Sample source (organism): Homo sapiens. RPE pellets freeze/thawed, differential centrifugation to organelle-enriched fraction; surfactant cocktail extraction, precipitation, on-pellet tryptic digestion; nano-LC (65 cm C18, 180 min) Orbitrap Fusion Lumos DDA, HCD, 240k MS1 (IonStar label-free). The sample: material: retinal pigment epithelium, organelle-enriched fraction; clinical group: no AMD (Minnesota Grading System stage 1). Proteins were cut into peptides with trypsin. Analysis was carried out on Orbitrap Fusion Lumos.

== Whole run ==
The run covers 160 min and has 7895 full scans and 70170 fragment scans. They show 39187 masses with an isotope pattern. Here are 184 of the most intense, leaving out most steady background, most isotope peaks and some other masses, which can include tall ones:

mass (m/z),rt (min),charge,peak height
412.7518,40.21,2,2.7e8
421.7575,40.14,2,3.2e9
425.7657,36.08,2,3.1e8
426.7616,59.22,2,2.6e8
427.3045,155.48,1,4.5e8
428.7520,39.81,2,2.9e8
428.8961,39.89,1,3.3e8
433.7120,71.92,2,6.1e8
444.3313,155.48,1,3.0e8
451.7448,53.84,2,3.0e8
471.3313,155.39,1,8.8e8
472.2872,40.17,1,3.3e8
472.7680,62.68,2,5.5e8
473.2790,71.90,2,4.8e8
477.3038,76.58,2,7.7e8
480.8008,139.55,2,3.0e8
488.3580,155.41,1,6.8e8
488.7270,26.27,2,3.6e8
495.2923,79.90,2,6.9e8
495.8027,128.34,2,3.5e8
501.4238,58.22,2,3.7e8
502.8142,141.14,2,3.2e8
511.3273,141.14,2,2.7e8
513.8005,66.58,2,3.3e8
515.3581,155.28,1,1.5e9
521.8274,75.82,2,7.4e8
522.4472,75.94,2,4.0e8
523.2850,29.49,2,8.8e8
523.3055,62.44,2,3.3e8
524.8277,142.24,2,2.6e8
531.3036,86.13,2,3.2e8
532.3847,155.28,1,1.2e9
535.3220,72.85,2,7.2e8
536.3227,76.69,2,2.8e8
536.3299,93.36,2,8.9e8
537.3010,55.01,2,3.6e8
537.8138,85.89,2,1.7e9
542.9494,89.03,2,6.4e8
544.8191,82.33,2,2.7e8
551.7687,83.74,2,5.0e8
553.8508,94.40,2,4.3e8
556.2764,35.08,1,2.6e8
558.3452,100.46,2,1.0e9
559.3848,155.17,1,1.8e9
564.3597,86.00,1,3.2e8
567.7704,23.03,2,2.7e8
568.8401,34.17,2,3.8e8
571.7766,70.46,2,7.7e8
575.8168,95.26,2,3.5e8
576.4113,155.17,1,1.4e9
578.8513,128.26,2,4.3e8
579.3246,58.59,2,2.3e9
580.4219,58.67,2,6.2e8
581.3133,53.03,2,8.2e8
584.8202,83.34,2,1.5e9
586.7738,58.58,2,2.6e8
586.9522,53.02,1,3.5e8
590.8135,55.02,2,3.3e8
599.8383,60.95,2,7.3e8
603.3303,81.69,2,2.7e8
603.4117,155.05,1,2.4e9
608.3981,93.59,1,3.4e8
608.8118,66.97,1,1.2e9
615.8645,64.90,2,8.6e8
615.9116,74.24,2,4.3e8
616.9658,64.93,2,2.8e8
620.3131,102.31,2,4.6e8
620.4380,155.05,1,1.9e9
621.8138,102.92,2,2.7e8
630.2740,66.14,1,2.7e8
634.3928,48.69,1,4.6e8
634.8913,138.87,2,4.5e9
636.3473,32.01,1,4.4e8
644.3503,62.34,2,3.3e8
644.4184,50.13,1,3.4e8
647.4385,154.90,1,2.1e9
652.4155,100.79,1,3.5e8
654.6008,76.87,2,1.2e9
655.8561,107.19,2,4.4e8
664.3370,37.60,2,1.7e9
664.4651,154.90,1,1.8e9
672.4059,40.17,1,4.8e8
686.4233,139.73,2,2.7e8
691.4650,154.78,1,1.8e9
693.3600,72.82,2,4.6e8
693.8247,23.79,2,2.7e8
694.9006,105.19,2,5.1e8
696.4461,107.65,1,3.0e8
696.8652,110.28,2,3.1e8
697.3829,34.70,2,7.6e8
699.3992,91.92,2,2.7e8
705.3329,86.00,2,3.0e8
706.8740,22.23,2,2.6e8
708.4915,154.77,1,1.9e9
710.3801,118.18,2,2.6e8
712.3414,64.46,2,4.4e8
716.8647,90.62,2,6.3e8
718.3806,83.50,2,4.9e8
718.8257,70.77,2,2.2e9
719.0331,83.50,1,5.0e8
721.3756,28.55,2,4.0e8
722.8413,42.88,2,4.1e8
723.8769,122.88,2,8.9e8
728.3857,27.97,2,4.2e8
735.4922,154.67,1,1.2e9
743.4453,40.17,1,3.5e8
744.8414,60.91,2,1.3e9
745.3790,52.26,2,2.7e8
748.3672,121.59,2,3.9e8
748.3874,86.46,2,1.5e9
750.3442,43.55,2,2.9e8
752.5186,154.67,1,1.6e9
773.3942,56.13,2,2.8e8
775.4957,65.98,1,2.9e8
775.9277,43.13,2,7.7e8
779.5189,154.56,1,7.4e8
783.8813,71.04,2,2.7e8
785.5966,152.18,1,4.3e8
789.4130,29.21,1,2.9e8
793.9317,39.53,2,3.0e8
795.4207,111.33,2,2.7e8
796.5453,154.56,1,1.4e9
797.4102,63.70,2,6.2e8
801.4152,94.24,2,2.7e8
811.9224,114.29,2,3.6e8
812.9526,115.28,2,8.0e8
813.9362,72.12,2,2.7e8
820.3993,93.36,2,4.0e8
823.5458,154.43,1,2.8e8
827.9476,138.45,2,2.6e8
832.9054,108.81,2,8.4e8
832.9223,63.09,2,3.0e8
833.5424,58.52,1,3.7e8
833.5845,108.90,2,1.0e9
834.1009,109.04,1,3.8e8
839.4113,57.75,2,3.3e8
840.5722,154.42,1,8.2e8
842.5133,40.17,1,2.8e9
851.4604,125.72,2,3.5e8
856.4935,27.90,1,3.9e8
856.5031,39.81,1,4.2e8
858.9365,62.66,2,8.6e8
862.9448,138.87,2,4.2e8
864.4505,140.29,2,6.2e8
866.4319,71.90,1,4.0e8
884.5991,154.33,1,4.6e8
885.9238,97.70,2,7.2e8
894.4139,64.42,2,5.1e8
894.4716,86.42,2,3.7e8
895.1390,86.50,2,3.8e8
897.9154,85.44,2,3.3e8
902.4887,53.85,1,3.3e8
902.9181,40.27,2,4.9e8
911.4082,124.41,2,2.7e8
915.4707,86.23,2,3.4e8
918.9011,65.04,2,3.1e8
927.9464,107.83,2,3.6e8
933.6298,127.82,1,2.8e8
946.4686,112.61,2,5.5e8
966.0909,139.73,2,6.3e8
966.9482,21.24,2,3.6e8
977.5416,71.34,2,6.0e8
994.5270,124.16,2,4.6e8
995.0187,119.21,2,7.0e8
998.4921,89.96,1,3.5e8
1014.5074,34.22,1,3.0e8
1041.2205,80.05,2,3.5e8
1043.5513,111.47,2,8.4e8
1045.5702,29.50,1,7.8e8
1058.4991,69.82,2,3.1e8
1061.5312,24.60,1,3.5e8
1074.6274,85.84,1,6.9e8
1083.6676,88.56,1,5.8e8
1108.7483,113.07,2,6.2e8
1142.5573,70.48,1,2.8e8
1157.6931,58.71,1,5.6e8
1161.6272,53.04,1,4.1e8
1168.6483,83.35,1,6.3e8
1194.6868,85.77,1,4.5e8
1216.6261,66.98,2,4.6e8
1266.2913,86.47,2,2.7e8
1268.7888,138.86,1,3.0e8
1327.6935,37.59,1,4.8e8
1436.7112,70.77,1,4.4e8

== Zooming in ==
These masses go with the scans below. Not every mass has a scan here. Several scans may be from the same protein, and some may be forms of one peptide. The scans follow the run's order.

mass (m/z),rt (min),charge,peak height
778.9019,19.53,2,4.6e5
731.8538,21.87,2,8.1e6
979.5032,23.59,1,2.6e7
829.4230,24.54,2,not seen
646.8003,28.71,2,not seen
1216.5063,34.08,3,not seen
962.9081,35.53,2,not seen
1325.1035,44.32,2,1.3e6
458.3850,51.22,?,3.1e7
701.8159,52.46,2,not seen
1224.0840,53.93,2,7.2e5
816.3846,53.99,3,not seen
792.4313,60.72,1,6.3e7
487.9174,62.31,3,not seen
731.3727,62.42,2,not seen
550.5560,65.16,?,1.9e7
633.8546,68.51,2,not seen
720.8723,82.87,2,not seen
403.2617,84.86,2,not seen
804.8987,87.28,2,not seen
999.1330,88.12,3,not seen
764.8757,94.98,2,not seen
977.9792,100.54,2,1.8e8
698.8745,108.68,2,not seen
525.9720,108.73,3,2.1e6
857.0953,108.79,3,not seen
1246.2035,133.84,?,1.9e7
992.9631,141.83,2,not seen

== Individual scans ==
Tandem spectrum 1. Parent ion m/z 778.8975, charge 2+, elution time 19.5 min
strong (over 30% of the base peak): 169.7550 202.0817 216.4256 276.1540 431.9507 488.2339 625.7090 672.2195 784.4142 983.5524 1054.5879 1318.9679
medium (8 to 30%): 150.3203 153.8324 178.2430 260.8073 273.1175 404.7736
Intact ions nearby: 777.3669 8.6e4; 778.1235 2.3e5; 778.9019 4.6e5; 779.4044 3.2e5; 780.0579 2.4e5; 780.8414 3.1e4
Possible sequences:
1. NSATEAAKPAKPDEK (near certain)
From: Exosome RNA helicase MTR4 (MTREX, P42285)
Peak assignments:
784.4142  y7
488.2339  y4
202.0817  b2
1054.5879  y10
983.5524  y9
276.1540  y2
273.1175  b3

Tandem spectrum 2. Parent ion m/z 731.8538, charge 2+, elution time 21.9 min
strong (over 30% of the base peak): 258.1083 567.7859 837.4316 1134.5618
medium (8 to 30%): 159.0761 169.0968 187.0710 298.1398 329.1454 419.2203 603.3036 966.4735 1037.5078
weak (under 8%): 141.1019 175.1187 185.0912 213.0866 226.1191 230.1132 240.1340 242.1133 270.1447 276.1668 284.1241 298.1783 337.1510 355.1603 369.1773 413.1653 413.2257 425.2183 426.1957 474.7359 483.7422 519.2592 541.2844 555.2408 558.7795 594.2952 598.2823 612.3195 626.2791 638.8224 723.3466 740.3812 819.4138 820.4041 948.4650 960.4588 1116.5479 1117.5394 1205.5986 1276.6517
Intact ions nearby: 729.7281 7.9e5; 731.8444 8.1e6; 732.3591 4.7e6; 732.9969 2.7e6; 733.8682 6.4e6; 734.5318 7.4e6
Possible sequences:
1. DAAAPAEPQAQHTR (near certain)
From: Wolframin (WFS1, O76024)
Peak assignments:
1134.5618  y10
837.4316  y7
258.1083  b3
567.7859  y10^2
187.0710  b2
298.1398  int PAE
1037.5078  y9
966.4735  y8
169.0968  int AP
329.1454  b4
419.2203  y7^2
159.0761  a2
603.3036  y11^2
141.1019  int AP-CO
474.7359  y8-H2O^2
1117.5394  y10-NH3
612.3195  y5
1205.5986  y11
820.4041  y7-NH3
413.2257  y3
541.2844  y4
369.1773  int APAE
276.1668  y2
558.7795  y10-H2O^2
740.3812  y6
948.4650  y8-H2O
175.1187  y1
483.7422  y8^2
240.1340  int AAP
426.1957  b5
626.2791  b7
230.1132  a3
1116.5479  y10-H2O
594.2952  y11-H2O^2
819.4138  y7-H2O
638.8224  y12^2
598.2823  a7
355.1603  int EPQ
519.2592  y9^2
226.1191  int PQ
723.3466  p-NH3^2
337.1510  int EPQ-H2O

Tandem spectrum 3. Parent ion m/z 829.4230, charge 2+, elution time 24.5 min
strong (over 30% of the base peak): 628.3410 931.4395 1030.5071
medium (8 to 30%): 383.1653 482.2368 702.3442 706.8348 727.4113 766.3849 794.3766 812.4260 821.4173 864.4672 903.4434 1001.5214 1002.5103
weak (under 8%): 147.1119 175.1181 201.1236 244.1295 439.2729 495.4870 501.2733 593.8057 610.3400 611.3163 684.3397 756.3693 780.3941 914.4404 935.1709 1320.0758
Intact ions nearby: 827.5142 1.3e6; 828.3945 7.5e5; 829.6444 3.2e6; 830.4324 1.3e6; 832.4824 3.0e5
Possible sequences:
1. VGSLDNAHHVPGGGNVK (near certain)
From: Microtubule-associated protein 2 (MAP2, P11137)
Peak assignments:
628.3410  y7
1030.5071  b10
931.4395  b9
903.4434  a9
1002.5103  a10
794.3766  b8
727.4113  y8
482.2368  int PGGGNV
383.1653  int PGGGN
864.4672  y9
706.8348  b15^2
1001.5214  y10
766.3849  a8
756.3693  b16^2
611.3163  y7-NH3
593.8057  y12^2
244.1295  b3
501.2733  y10^2
147.1119  y1
201.1236  int SL

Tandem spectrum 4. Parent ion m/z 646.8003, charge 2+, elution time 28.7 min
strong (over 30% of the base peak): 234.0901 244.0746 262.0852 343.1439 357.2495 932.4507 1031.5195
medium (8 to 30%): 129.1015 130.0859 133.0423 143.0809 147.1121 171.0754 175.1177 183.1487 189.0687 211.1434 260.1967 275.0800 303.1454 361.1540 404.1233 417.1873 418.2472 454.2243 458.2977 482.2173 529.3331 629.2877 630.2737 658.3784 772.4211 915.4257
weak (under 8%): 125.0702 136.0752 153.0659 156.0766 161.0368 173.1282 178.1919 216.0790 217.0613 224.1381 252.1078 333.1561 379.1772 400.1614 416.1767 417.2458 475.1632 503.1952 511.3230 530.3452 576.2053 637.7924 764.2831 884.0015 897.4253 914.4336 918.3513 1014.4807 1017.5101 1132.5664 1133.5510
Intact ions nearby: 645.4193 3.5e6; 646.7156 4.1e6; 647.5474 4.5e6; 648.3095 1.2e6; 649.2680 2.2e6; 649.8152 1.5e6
Possible sequences:
1. C(cam)TVC(cam)NEATPIK (near certain)
From: Type 2 phosphatidylinositol 4,5-bisphosphate 4-phosphatase (PIP4P2, Q8N4L2)
Peak assignments:
357.2495  y3
932.4507  y8
1031.5195  y9
262.0852  b2
244.0746  b2-H2O
234.0901  a2
343.1439  b3-H2O
147.1121  y1
772.4211  y7
133.0423  a1
458.2977  y4
129.1015  y1-H2O
183.1487  int PI-CO
915.4257  y8-NH3
361.1540  b3
211.1434  int PI
658.3784  y6
404.1233  int C(cam)NE
529.3331  y5
275.0800  int C(cam)N
260.1967  y2
130.0859  y1-NH3
1132.5664  y10
475.1632  int C(cam)NEA
637.7924  p-H2O^2
918.3513  b8-H2O
511.3230  y5-H2O
416.1767  int NEAT
503.1952  int VC(cam)NE
914.4336  y8-H2O
333.1561  a3

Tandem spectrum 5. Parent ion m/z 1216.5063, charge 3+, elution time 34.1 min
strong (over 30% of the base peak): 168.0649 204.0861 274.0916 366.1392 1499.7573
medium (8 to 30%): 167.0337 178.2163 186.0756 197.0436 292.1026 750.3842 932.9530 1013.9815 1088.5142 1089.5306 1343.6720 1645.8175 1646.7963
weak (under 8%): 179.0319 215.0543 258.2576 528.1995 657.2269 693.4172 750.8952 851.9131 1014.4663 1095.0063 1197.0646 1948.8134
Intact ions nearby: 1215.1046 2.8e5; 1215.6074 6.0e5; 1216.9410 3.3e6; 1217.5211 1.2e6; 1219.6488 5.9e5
Possible sequences: no reliable match

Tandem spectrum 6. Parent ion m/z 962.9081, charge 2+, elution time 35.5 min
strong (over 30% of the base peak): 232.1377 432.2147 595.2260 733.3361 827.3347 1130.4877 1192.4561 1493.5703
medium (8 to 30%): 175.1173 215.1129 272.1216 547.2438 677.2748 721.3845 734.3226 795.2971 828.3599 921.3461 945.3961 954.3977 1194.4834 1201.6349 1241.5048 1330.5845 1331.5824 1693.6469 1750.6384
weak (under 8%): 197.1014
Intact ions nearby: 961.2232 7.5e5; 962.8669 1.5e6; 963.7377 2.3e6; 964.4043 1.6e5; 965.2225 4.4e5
Possible sequences:
1. VGDSVDAEGPAGDSVDAEGR and a sodium ion in place of a proton (+21.982 Da), position not fixed by the fragments (toss-up)
From: Chloride intracellular channel protein 6 (CLIC6, Q96NY7), if the peptide is right
Peak assignments:
432.2147  y4
232.1377  y2
827.3347  y17^2
733.3361  y7
1493.5703  b16
1192.4561  b13
595.2260  b6
1130.4877  y12
795.2971  b8
1331.5824  y14 iso1
1330.5845  y14
175.1173  y1
1693.6469  b18
954.3977  p-NH3^2
1241.5048  y13-H2O
547.2438  y5
215.1129  y2-NH3
272.1216  b3

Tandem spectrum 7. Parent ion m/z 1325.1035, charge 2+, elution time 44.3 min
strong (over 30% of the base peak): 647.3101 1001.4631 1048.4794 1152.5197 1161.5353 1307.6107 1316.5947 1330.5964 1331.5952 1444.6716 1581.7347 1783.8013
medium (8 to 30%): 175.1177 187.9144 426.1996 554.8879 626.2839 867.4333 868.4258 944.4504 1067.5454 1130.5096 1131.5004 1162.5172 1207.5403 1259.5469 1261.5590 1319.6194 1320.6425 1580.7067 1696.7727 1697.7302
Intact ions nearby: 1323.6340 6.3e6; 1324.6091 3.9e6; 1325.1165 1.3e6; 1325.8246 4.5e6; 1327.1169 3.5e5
Possible sequences:
1. GAAEPEAQLSN(deam)HLAEEGPAEGSGEAAR (long shot)
From: Chloride intracellular channel protein 6 (CLIC6, Q96NY7), if the peptide is right
Peak assignments:
1316.5947  p-NH3^2
1331.5952  y14 iso1
1001.4631  y11
1330.5964  y14
647.3101  y7
1152.5197  y23-NH3^2
426.1996  b5
1130.5096  y12
1319.6194  b13
1259.5469  y13
867.4333  b9
626.2839  b7
1580.7067  y16
175.1177  y1
944.4504  y10

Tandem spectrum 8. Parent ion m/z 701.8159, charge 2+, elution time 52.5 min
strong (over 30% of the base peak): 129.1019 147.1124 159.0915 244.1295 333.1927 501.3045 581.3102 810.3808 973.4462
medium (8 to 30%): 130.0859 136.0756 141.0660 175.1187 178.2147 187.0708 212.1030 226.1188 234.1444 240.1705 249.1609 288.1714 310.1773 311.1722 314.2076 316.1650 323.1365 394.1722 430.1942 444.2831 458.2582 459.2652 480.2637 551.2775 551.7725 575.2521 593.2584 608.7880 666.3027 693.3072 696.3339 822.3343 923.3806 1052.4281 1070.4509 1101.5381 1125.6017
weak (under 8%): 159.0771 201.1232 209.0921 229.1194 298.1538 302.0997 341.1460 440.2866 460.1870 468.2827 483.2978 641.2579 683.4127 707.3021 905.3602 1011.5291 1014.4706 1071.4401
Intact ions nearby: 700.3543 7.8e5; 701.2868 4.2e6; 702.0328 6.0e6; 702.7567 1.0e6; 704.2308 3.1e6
Possible sequences:
1. ADDKYNDTFWK (near certain)
From: Endoplasmin (HSP90B1, P14625)
Peak assignments:
129.1019  y1-H2O
973.4462  y7
159.0915  W immonium
333.1927  y2
147.1124  y1
810.3808  y6
581.3102  y4
244.1295  int DK
608.7880  y9^2
130.0859  y1-NH3
480.2637  y3
1070.4509  b9
551.2775  y8^2
593.2584  b5
136.0756  Y immonium
666.3027  y10^2
696.3339  y5
575.2521  b5-H2O
187.0708  b2
1052.4281  b9-H2O
822.3343  b7
316.1650  y2-NH3
693.3072  p-NH3^2
430.1942  b4
923.3806  b8
1101.5381  y8
707.3021  b6
302.0997  b3
159.0771  a2
905.3602  b8-H2O

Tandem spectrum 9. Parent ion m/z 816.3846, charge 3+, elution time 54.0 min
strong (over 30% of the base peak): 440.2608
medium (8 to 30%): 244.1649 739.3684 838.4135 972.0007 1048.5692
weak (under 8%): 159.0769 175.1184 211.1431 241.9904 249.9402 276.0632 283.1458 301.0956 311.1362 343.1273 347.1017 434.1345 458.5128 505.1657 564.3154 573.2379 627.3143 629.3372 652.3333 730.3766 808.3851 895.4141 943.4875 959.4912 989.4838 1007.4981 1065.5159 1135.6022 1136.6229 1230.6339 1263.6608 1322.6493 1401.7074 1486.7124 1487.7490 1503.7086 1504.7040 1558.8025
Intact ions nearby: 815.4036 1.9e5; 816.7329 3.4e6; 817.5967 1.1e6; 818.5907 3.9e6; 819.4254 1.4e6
Possible sequences:
1. ASC(cam)DAGPMVASHQSPLVSPDPPAR (near certain)
From: Plexin-B1 (PLXNB1, O43157)
Peak assignments:
440.2608  y4
1048.5692  y10
972.0007  y19^2
739.3684  y7
1135.6022  y11
301.0956  b3-H2O
347.1017  int C(cam)DA
1487.7490  y14
434.1345  b4
1263.6608  y12
276.0632  int C(cam)D
943.4875  y18^2
1558.8025  y15
1007.4981  y20^2
159.0769  b2
652.3333  y6
175.1184  y1
211.1431  int PL
505.1657  b5

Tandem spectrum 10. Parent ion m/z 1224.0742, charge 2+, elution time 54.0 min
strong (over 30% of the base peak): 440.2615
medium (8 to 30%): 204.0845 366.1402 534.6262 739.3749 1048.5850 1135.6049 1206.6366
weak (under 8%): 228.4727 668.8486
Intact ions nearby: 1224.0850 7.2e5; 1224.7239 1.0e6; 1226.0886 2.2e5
Same neutral mass as scan 9, at another charge and at about the same time. Shared peaks include scan 9's y4, y7, y10 and y11.
Possible sequences:
1. ASC(cam)DAGPMVASHQSPLVSPDPPAR (toss-up)
From: Plexin-B1 (PLXNB1, O43157), if the peptide is right
Peak assignments:
440.2615  y4
739.3749  y7
1048.5850  y10
1135.6049  y11

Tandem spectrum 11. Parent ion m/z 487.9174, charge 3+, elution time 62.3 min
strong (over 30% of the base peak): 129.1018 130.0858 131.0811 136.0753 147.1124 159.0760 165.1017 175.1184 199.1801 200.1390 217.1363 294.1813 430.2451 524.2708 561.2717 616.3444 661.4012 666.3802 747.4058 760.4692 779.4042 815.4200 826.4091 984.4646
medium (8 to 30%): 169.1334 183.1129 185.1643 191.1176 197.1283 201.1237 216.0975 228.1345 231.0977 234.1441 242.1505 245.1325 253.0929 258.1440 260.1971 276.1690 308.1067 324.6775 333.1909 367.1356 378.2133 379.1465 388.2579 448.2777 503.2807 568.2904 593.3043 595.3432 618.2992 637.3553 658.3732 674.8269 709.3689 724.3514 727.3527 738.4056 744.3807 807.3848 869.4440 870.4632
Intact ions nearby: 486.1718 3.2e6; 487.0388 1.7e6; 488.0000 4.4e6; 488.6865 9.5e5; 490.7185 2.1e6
Possible sequences:
1. ILNHDMTLTEFK (near certain)
From: Heme A synthase COX15 (COX15, Q7KZN9)
Peak assignments:
147.1124  y1
294.1813  y2
129.1018  y1-H2O
524.2708  y4
199.1801  a2
130.0858  y1-NH3
984.4646  y8
561.2717  y9^2
637.3553  y5
674.8269  y11^2
869.4440  y7
618.2992  y10^2
738.4056  y6
807.3848  b7-H2O
724.3514  b6
593.3043  b5
276.1690  y2-H2O
367.1356  int NHD

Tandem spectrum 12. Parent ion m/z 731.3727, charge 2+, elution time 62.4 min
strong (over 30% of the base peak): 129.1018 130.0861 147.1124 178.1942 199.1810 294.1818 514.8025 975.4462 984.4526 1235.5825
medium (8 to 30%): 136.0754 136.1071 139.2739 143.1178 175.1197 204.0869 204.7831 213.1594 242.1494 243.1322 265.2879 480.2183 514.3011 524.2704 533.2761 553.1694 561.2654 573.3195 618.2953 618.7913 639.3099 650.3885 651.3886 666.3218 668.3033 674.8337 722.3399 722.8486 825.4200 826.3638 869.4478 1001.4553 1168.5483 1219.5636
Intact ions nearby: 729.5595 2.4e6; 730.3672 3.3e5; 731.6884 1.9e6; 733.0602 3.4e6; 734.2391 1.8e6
Same neutral mass as scan 11, at another charge and at about the same time. Shared peaks include that scan's y1, y2, y4, y7, y8, y9^2, y10^2 and y11^2.
Possible sequences:
1. ILNHDMTLTEFK (near certain)
From: Heme A synthase COX15 (COX15, Q7KZN9)
Peak assignments:
129.1018  y1-H2O
294.1818  y2
147.1124  y1
1235.5825  y10
130.0861  y1-NH3
199.1810  a2
984.4526  y8
674.8337  y11^2
869.4478  y7
618.7913  y10^2 iso1
524.2704  y4
618.2953  y10^2
722.8486  p-NH3^2
561.2654  y9^2
666.3218  y11-NH3^2
1168.5483  b10
480.2183  int LNHD

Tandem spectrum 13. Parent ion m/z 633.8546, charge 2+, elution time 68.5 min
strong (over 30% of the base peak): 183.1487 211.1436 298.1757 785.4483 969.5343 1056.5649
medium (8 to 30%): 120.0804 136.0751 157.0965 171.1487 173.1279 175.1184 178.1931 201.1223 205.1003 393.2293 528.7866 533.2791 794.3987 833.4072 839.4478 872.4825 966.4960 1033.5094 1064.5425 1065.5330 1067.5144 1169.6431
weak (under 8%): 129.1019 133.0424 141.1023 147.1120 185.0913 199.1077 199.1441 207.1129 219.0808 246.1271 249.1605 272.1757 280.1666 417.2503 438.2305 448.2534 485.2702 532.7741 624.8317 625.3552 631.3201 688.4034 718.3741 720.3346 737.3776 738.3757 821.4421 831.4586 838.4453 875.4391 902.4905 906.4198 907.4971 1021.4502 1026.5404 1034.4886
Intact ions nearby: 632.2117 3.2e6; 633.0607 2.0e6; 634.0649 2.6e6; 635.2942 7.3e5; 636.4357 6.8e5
Possible sequences:
1. PISPSPSAILER (near certain)
From: Sickle tail protein homolog (KIAA1217, Q5T5P2)
Peak assignments:
1056.5649  y10
969.5343  y9
183.1487  a2
298.1757  b3
211.1436  b2
785.4483  y7
173.1279  int IS-CO
157.0965  int SP-CO
175.1184  y1
872.4825  y8
528.7866  y10^2
201.1223  int IS
1169.6431  y11
393.2293  y7^2
185.0913  int SP
485.2702  y9^2
280.1666  b3-H2O
737.3776  b8
688.4034  y6

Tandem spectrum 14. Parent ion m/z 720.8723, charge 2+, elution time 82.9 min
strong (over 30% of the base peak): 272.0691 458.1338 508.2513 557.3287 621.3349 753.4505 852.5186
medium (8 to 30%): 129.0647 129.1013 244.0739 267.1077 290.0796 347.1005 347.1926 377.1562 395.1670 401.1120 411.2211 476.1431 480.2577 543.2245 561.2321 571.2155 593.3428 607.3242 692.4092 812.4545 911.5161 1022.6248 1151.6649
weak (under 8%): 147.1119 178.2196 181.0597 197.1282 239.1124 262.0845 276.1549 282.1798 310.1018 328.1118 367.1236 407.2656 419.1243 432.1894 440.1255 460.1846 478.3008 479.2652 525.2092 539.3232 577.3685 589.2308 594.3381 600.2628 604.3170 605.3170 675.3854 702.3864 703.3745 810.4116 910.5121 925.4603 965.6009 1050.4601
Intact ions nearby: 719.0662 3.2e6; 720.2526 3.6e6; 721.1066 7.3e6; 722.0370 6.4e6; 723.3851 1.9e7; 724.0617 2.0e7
Possible sequences:
1. EC(cam)EGIVPVPLAEK (near certain)
From: Small ribosomal subunit protein bS6m (MRPS6, P82932)
Peak assignments:
753.4505  y7
557.3287  y5
852.5186  y8
272.0691  b2-H2O
458.1338  b4-H2O
290.0796  b2
1022.6248  y10
1151.6649  y11
561.2321  a5
401.1120  b3-H2O
476.1431  b4
411.2211  int PLAE
571.2155  b5-H2O
347.1926  y3
347.1005  int C(cam)EG
129.1013  y1-H2O
282.1798  int PLA
589.2308  b5
478.3008  int PVPLA
965.6009  y9
197.1282  int VP
147.1119  y1
460.1846  int C(cam)EGI
276.1549  y2
407.2656  int PVPL
262.0845  a2
539.3232  y5-H2O
419.1243  b3

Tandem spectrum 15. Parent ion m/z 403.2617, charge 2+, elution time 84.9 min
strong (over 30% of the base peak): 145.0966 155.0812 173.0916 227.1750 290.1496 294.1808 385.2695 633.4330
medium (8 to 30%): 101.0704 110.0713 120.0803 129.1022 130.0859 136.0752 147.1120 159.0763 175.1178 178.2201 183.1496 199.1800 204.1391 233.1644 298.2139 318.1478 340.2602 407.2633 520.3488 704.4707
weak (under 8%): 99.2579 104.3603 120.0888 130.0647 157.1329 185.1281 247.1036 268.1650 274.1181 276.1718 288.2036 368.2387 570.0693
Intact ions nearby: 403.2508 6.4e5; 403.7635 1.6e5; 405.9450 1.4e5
Possible sequences:
1. TALLIFK (near certain)
From: Two pore channel protein 1 (TPCN1, Q9ULQ1)
Peak assignments:
145.0966  a2
294.1808  y2
633.4330  y5
173.0916  b2
155.0812  b2-H2O
227.1750  int LL
520.3488  y4
407.2633  y3
199.1800  int LL-CO
120.0803  F immonium
147.1120  y1
704.4707  y6
298.2139  int ALL
129.1022  y1-H2O
130.0859  y1-NH3
340.2602  int LLI
268.1650  b3-H2O
157.1329  int AL-CO
185.1281  int AL
276.1718  y2-H2O

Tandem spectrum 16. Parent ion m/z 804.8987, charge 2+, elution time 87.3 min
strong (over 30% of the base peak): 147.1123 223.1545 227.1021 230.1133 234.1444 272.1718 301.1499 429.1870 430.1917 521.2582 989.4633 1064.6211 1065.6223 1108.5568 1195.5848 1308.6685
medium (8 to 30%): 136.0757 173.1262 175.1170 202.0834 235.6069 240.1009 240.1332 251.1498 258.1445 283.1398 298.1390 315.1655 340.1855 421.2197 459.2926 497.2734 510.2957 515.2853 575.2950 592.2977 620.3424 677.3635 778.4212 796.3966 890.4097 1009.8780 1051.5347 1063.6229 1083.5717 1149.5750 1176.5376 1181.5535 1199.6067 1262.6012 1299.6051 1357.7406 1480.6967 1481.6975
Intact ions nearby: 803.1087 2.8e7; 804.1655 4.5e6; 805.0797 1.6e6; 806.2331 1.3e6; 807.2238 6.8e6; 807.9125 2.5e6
Possible sequences:
1. KGELSMEDVWSLSK (near certain)
From: ATP-binding cassette sub-family C member 5 (ABCC5, O15440)
Peak assignments:
234.1444  y2
147.1123  y1
989.4633  b9
1181.5535  y10
796.3966  p-NH3^2
1481.6975  y13 iso1
620.3424  y5
298.1390  b3-NH3
890.4097  b8
1480.6967  y13
497.2734  b5-H2O
515.2853  b5
315.1655  b3

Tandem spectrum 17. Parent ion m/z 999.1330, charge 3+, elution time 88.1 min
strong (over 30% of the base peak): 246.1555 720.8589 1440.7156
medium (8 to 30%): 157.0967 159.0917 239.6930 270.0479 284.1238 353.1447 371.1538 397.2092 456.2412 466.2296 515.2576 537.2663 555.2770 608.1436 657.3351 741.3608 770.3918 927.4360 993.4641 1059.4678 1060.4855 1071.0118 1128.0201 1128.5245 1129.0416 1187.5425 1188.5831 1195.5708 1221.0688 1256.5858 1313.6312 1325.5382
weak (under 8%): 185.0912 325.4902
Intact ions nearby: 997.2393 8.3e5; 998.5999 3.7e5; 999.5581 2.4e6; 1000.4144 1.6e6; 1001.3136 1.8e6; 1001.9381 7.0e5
Possible sequences:
1. SPGELAWDAAEEAEVPGVKGSEEAAPGDAR (very likely)
From: Chloride intracellular channel protein 6 (CLIC6, Q96NY7)
Peak assignments:
1440.7156  y15
246.1555  y2
720.8589  y15^2
1256.5858  y25^2
1128.5245  y23^2 iso1
1059.4678  y11
1221.0688  y24^2
555.2770  b6
371.1538  b4
537.2663  b6-H2O
515.2576  y5
284.1238  int PGE
1128.0201  y23^2
466.2296  b5-H2O
770.3918  y16^2
353.1447  b4-H2O
157.0967  a2
1187.5425  y12
741.3608  b7
993.4641  p-NH3^3
657.3351  y7
397.2092  int PGEL
927.4360  b9
159.0917  W immonium
185.0912  b2

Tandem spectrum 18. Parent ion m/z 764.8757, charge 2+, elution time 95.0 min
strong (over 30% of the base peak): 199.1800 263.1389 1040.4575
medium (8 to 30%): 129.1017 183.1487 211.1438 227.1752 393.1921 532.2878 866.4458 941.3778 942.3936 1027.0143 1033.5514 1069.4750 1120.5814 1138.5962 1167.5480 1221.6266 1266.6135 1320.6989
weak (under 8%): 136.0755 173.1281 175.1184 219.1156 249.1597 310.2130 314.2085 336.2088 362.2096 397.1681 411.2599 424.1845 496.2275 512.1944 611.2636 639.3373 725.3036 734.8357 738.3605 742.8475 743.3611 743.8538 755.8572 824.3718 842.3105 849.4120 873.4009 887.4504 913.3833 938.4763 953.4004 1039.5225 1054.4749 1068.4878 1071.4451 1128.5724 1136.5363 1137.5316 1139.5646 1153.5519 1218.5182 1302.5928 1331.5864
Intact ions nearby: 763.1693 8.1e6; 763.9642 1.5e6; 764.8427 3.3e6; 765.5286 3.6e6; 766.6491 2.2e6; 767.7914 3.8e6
Possible sequences:
1. ILSENVDC(cam)HVVPF (near certain)
From: Palmitoyl thioesterase CPT1C (CPT1C, Q8TCG5)
Peak assignments:
263.1389  y2
199.1800  a2
1266.6135  b11
227.1752  b2
1167.5480  b10
1069.4750  y9-NH3
512.1944  int VDC(cam)H
1068.4878  b9
1302.5928  y11
755.8572  p-H2O^2
397.1681  int C(cam)HV
639.3373  b6-NH3
314.2085  b3
873.4009  y7
362.2096  y3

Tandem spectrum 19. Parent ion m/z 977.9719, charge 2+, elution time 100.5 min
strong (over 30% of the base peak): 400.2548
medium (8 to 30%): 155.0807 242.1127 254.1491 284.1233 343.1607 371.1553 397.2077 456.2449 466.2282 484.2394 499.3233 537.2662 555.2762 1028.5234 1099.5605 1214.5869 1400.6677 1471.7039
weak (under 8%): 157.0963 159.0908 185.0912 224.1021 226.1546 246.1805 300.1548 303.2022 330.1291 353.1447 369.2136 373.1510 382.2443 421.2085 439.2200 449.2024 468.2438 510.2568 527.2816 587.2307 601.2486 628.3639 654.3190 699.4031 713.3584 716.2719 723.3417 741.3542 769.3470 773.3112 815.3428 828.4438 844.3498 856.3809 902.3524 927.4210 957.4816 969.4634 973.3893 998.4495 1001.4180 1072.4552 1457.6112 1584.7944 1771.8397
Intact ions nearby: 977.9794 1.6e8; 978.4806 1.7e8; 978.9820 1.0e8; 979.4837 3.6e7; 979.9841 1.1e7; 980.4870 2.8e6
Against scan 17, this peptide measures about 1040.45 Da lighter. Recurring here: that scan's b2, b4, b6, b7 and b9.
Possible sequences:
1. SPGELAWDAAEEAEVPGVK (near certain)
From: Chloride intracellular channel protein 6 (CLIC6, Q96NY7)
Peak assignments:
400.2548  y4
371.1553  b4
1400.6677  y13
1214.5869  y12
284.1233  int PGE
1471.7039  y14
484.2394  b5
499.3233  y5
537.2662  b6-H2O
555.2762  b6
1099.5605  y11
1028.5234  y10
242.1127  b3
397.2077  int PGEL
254.1491  int VPG
155.0807  int PG
456.2449  a5
466.2282  b5-H2O
343.1607  a4
157.0963  a2
957.4816  y9
185.0912  b2
353.1447  b4-H2O
699.4031  y7
468.2438  int PGELA
1584.7944  y15
741.3542  b7
828.4438  y8
527.2816  a6
856.3809  b8
303.2022  y3
224.1021  b3-H2O
628.3639  y6
300.1548  int GEL
373.1510  int AWD
246.1805  y2
330.1291  int AEE
713.3584  a7
723.3417  b7-H2O
382.2443  y4-H2O
927.4210  b9
654.3190  int PGELAW
998.4495  b10
159.0908  W immonium
969.4634  p-NH3^2

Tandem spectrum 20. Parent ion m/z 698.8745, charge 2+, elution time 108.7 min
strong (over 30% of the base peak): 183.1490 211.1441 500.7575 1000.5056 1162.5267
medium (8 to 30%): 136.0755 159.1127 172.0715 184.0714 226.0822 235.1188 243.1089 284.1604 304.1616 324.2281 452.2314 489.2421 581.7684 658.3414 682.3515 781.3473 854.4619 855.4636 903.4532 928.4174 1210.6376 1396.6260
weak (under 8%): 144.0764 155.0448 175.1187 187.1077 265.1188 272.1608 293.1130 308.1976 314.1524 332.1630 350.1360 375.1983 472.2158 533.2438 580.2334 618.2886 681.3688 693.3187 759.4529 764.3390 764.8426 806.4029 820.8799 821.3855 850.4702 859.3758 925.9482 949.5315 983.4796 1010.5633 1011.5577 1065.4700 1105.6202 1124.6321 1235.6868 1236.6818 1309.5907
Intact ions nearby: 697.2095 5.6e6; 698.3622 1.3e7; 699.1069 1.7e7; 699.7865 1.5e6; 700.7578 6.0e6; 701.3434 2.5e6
Possible sequences:
1. SVPLPPLIMNC(cam)R (near certain)
From: Microfibrillar-associated protein 3-like (MFAP3L, O75121)
Peak assignments:
500.7575  y8^2
1000.5056  y8
903.4532  y7
452.2314  y7^2
1210.6376  y10
324.2281  int PLI
159.1127  a2
284.1604  b3
693.3187  y5
806.4029  y6
175.1187  y1
580.2334  y4
983.4796  y8-NH3
308.1976  int PLP
187.1077  b2

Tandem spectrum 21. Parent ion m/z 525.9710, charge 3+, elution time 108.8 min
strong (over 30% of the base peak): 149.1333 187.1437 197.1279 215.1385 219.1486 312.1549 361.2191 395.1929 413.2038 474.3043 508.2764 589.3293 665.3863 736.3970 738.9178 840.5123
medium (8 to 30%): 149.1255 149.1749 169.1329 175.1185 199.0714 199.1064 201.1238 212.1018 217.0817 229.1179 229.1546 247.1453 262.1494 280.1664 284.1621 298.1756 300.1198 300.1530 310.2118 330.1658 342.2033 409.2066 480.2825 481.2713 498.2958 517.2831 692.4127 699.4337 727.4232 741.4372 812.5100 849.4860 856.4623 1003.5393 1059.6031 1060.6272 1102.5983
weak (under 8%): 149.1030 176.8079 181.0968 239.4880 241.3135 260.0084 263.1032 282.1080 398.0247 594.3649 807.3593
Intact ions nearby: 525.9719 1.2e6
Possible sequences:
1. VFNRPILFDIVSR (near certain)
From: Transient receptor potential cation channel subfamily V member 4 (TRPV4, Q9HBA0)
Peak assignments:
589.3293  y5
665.3863  y11^2
738.9178  y12^2
474.3043  y4
736.3970  y6
361.2191  y3
219.1486  a2
840.5123  b7
727.4232  b6
1102.5983  b9
1059.6031  y9
812.5100  a7
262.1494  y2
849.4860  y7
517.2831  b4
175.1185  y1
247.1453  b2

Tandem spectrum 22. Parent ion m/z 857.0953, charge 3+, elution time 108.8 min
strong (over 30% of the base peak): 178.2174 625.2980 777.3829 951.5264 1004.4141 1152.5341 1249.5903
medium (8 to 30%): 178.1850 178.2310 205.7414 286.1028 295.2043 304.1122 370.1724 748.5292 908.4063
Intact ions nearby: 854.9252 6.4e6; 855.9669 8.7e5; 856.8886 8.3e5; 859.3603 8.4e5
Possible sequences:
1. KPADLQNLAPGTNPPFMTFD(-h2o)GEVK (long shot)
2. KPADLQNLAPGTNPPFMT(-h2o)FDGEVK (long shot)
3. KPADLQNLAPGTNPPFMTFDGE(-h2o)VK (long shot)
These differ only in where the modification sits.
From: Chloride intracellular channel protein 6 (CLIC6, Q96NY7), if the peptide is right
Peak assignments for the first candidate:
1152.5341  y10
951.5264  b9
1249.5903  y11
625.2980  y11^2
777.3829  y7
370.1724  int PGTN
908.4063  y8

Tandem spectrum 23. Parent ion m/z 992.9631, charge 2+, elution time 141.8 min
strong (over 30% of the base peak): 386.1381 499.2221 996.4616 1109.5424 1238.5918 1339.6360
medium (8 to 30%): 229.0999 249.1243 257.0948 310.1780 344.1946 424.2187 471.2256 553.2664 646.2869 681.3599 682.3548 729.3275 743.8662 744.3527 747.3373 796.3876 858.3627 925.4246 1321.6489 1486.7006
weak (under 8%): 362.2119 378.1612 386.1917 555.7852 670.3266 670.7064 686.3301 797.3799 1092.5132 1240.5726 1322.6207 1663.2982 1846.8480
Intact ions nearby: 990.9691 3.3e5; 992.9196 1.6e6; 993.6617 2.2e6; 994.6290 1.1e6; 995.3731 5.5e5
Possible sequences:
1. C(pyrocam)LELFTELAEDKENYK (likely)
From: Heat shock protein HSP 90-alpha (HSP90AA1, P07900), if the peptide is right
Peak assignments:
386.1381  b3
499.2221  b4
1339.6360  y11
996.4616  y8
1238.5918  y10
1109.5424  y9
1486.7006  y12
257.0948  b2
646.2869  b5
925.4246  y7
681.3599  y5
796.3876  y6
229.0999  a2
858.3627  b7-H2O
729.3275  b6-H2O
471.2256  a4
743.8662  y12^2
310.1780  y2
747.3373  b6
424.2187  y3
553.2664  y4
249.1243  int FT
1321.6489  y11-H2O
1322.6207  y11-NH3
670.3266  y11^2
1092.5132  y9-NH3

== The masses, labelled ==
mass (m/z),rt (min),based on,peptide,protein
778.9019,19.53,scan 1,NSATEAAKPAKPDEK,MTREX
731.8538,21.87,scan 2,DAAAPAEPQAQHTR,WFS1
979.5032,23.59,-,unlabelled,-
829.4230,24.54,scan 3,VGSLDNAHHVPGGGNVK,MAP2
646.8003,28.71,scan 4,C(cam)TVC(cam)NEATPIK,PIP4P2
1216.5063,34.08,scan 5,unlabelled,-
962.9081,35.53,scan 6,"VGDSVDAEGPAGDSVDAEGR and a sodium ion in place of a proton (+21.982 Da), position not fixed by the fragments (only a guess)","CLIC6, if the peptide is right"
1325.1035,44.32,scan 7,GAAEPEAQLSN(deam)HLAEEGPAEGSGEAAR (only a guess),"CLIC6, if the peptide is right"
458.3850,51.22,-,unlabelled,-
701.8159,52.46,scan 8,ADDKYNDTFWK,HSP90B1
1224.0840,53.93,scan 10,ASC(cam)DAGPMVASHQSPLVSPDPPAR (uncertain),"PLXNB1, if the peptide is right"
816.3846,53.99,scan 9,ASC(cam)DAGPMVASHQSPLVSPDPPAR,PLXNB1
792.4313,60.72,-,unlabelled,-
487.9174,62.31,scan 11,ILNHDMTLTEFK,COX15
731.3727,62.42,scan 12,ILNHDMTLTEFK,COX15
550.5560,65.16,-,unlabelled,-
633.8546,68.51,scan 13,PISPSPSAILER,KIAA1217
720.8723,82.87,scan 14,EC(cam)EGIVPVPLAEK,MRPS6
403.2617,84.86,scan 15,TALLIFK,TPCN1
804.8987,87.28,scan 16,KGELSMEDVWSLSK,ABCC5
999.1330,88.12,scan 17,SPGELAWDAAEEAEVPGVKGSEEAAPGDAR,CLIC6
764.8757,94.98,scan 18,ILSENVDC(cam)HVVPF,CPT1C
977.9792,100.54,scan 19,SPGELAWDAAEEAEVPGVK,CLIC6
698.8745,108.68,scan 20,SVPLPPLIMNC(cam)R,MFAP3L
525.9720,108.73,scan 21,VFNRPILFDIVSR,TRPV4
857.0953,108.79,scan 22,KPADLQNLAPGTNPPFMTFD(-h2o)GEVK (only a guess),"CLIC6, if the peptide is right"
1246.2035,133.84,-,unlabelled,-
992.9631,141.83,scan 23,C(pyrocam)LELFTELAEDKENYK (uncertain),"HSP90AA1, if the peptide is right"

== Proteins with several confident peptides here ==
- Scans 17 and 19: 2 peptides of Chloride intracellular channel protein 6 (CLIC6, Q96NY7). These scans cover residues 322-351 of its 704 residues. Scans 6, 7 and 22 may belong here too.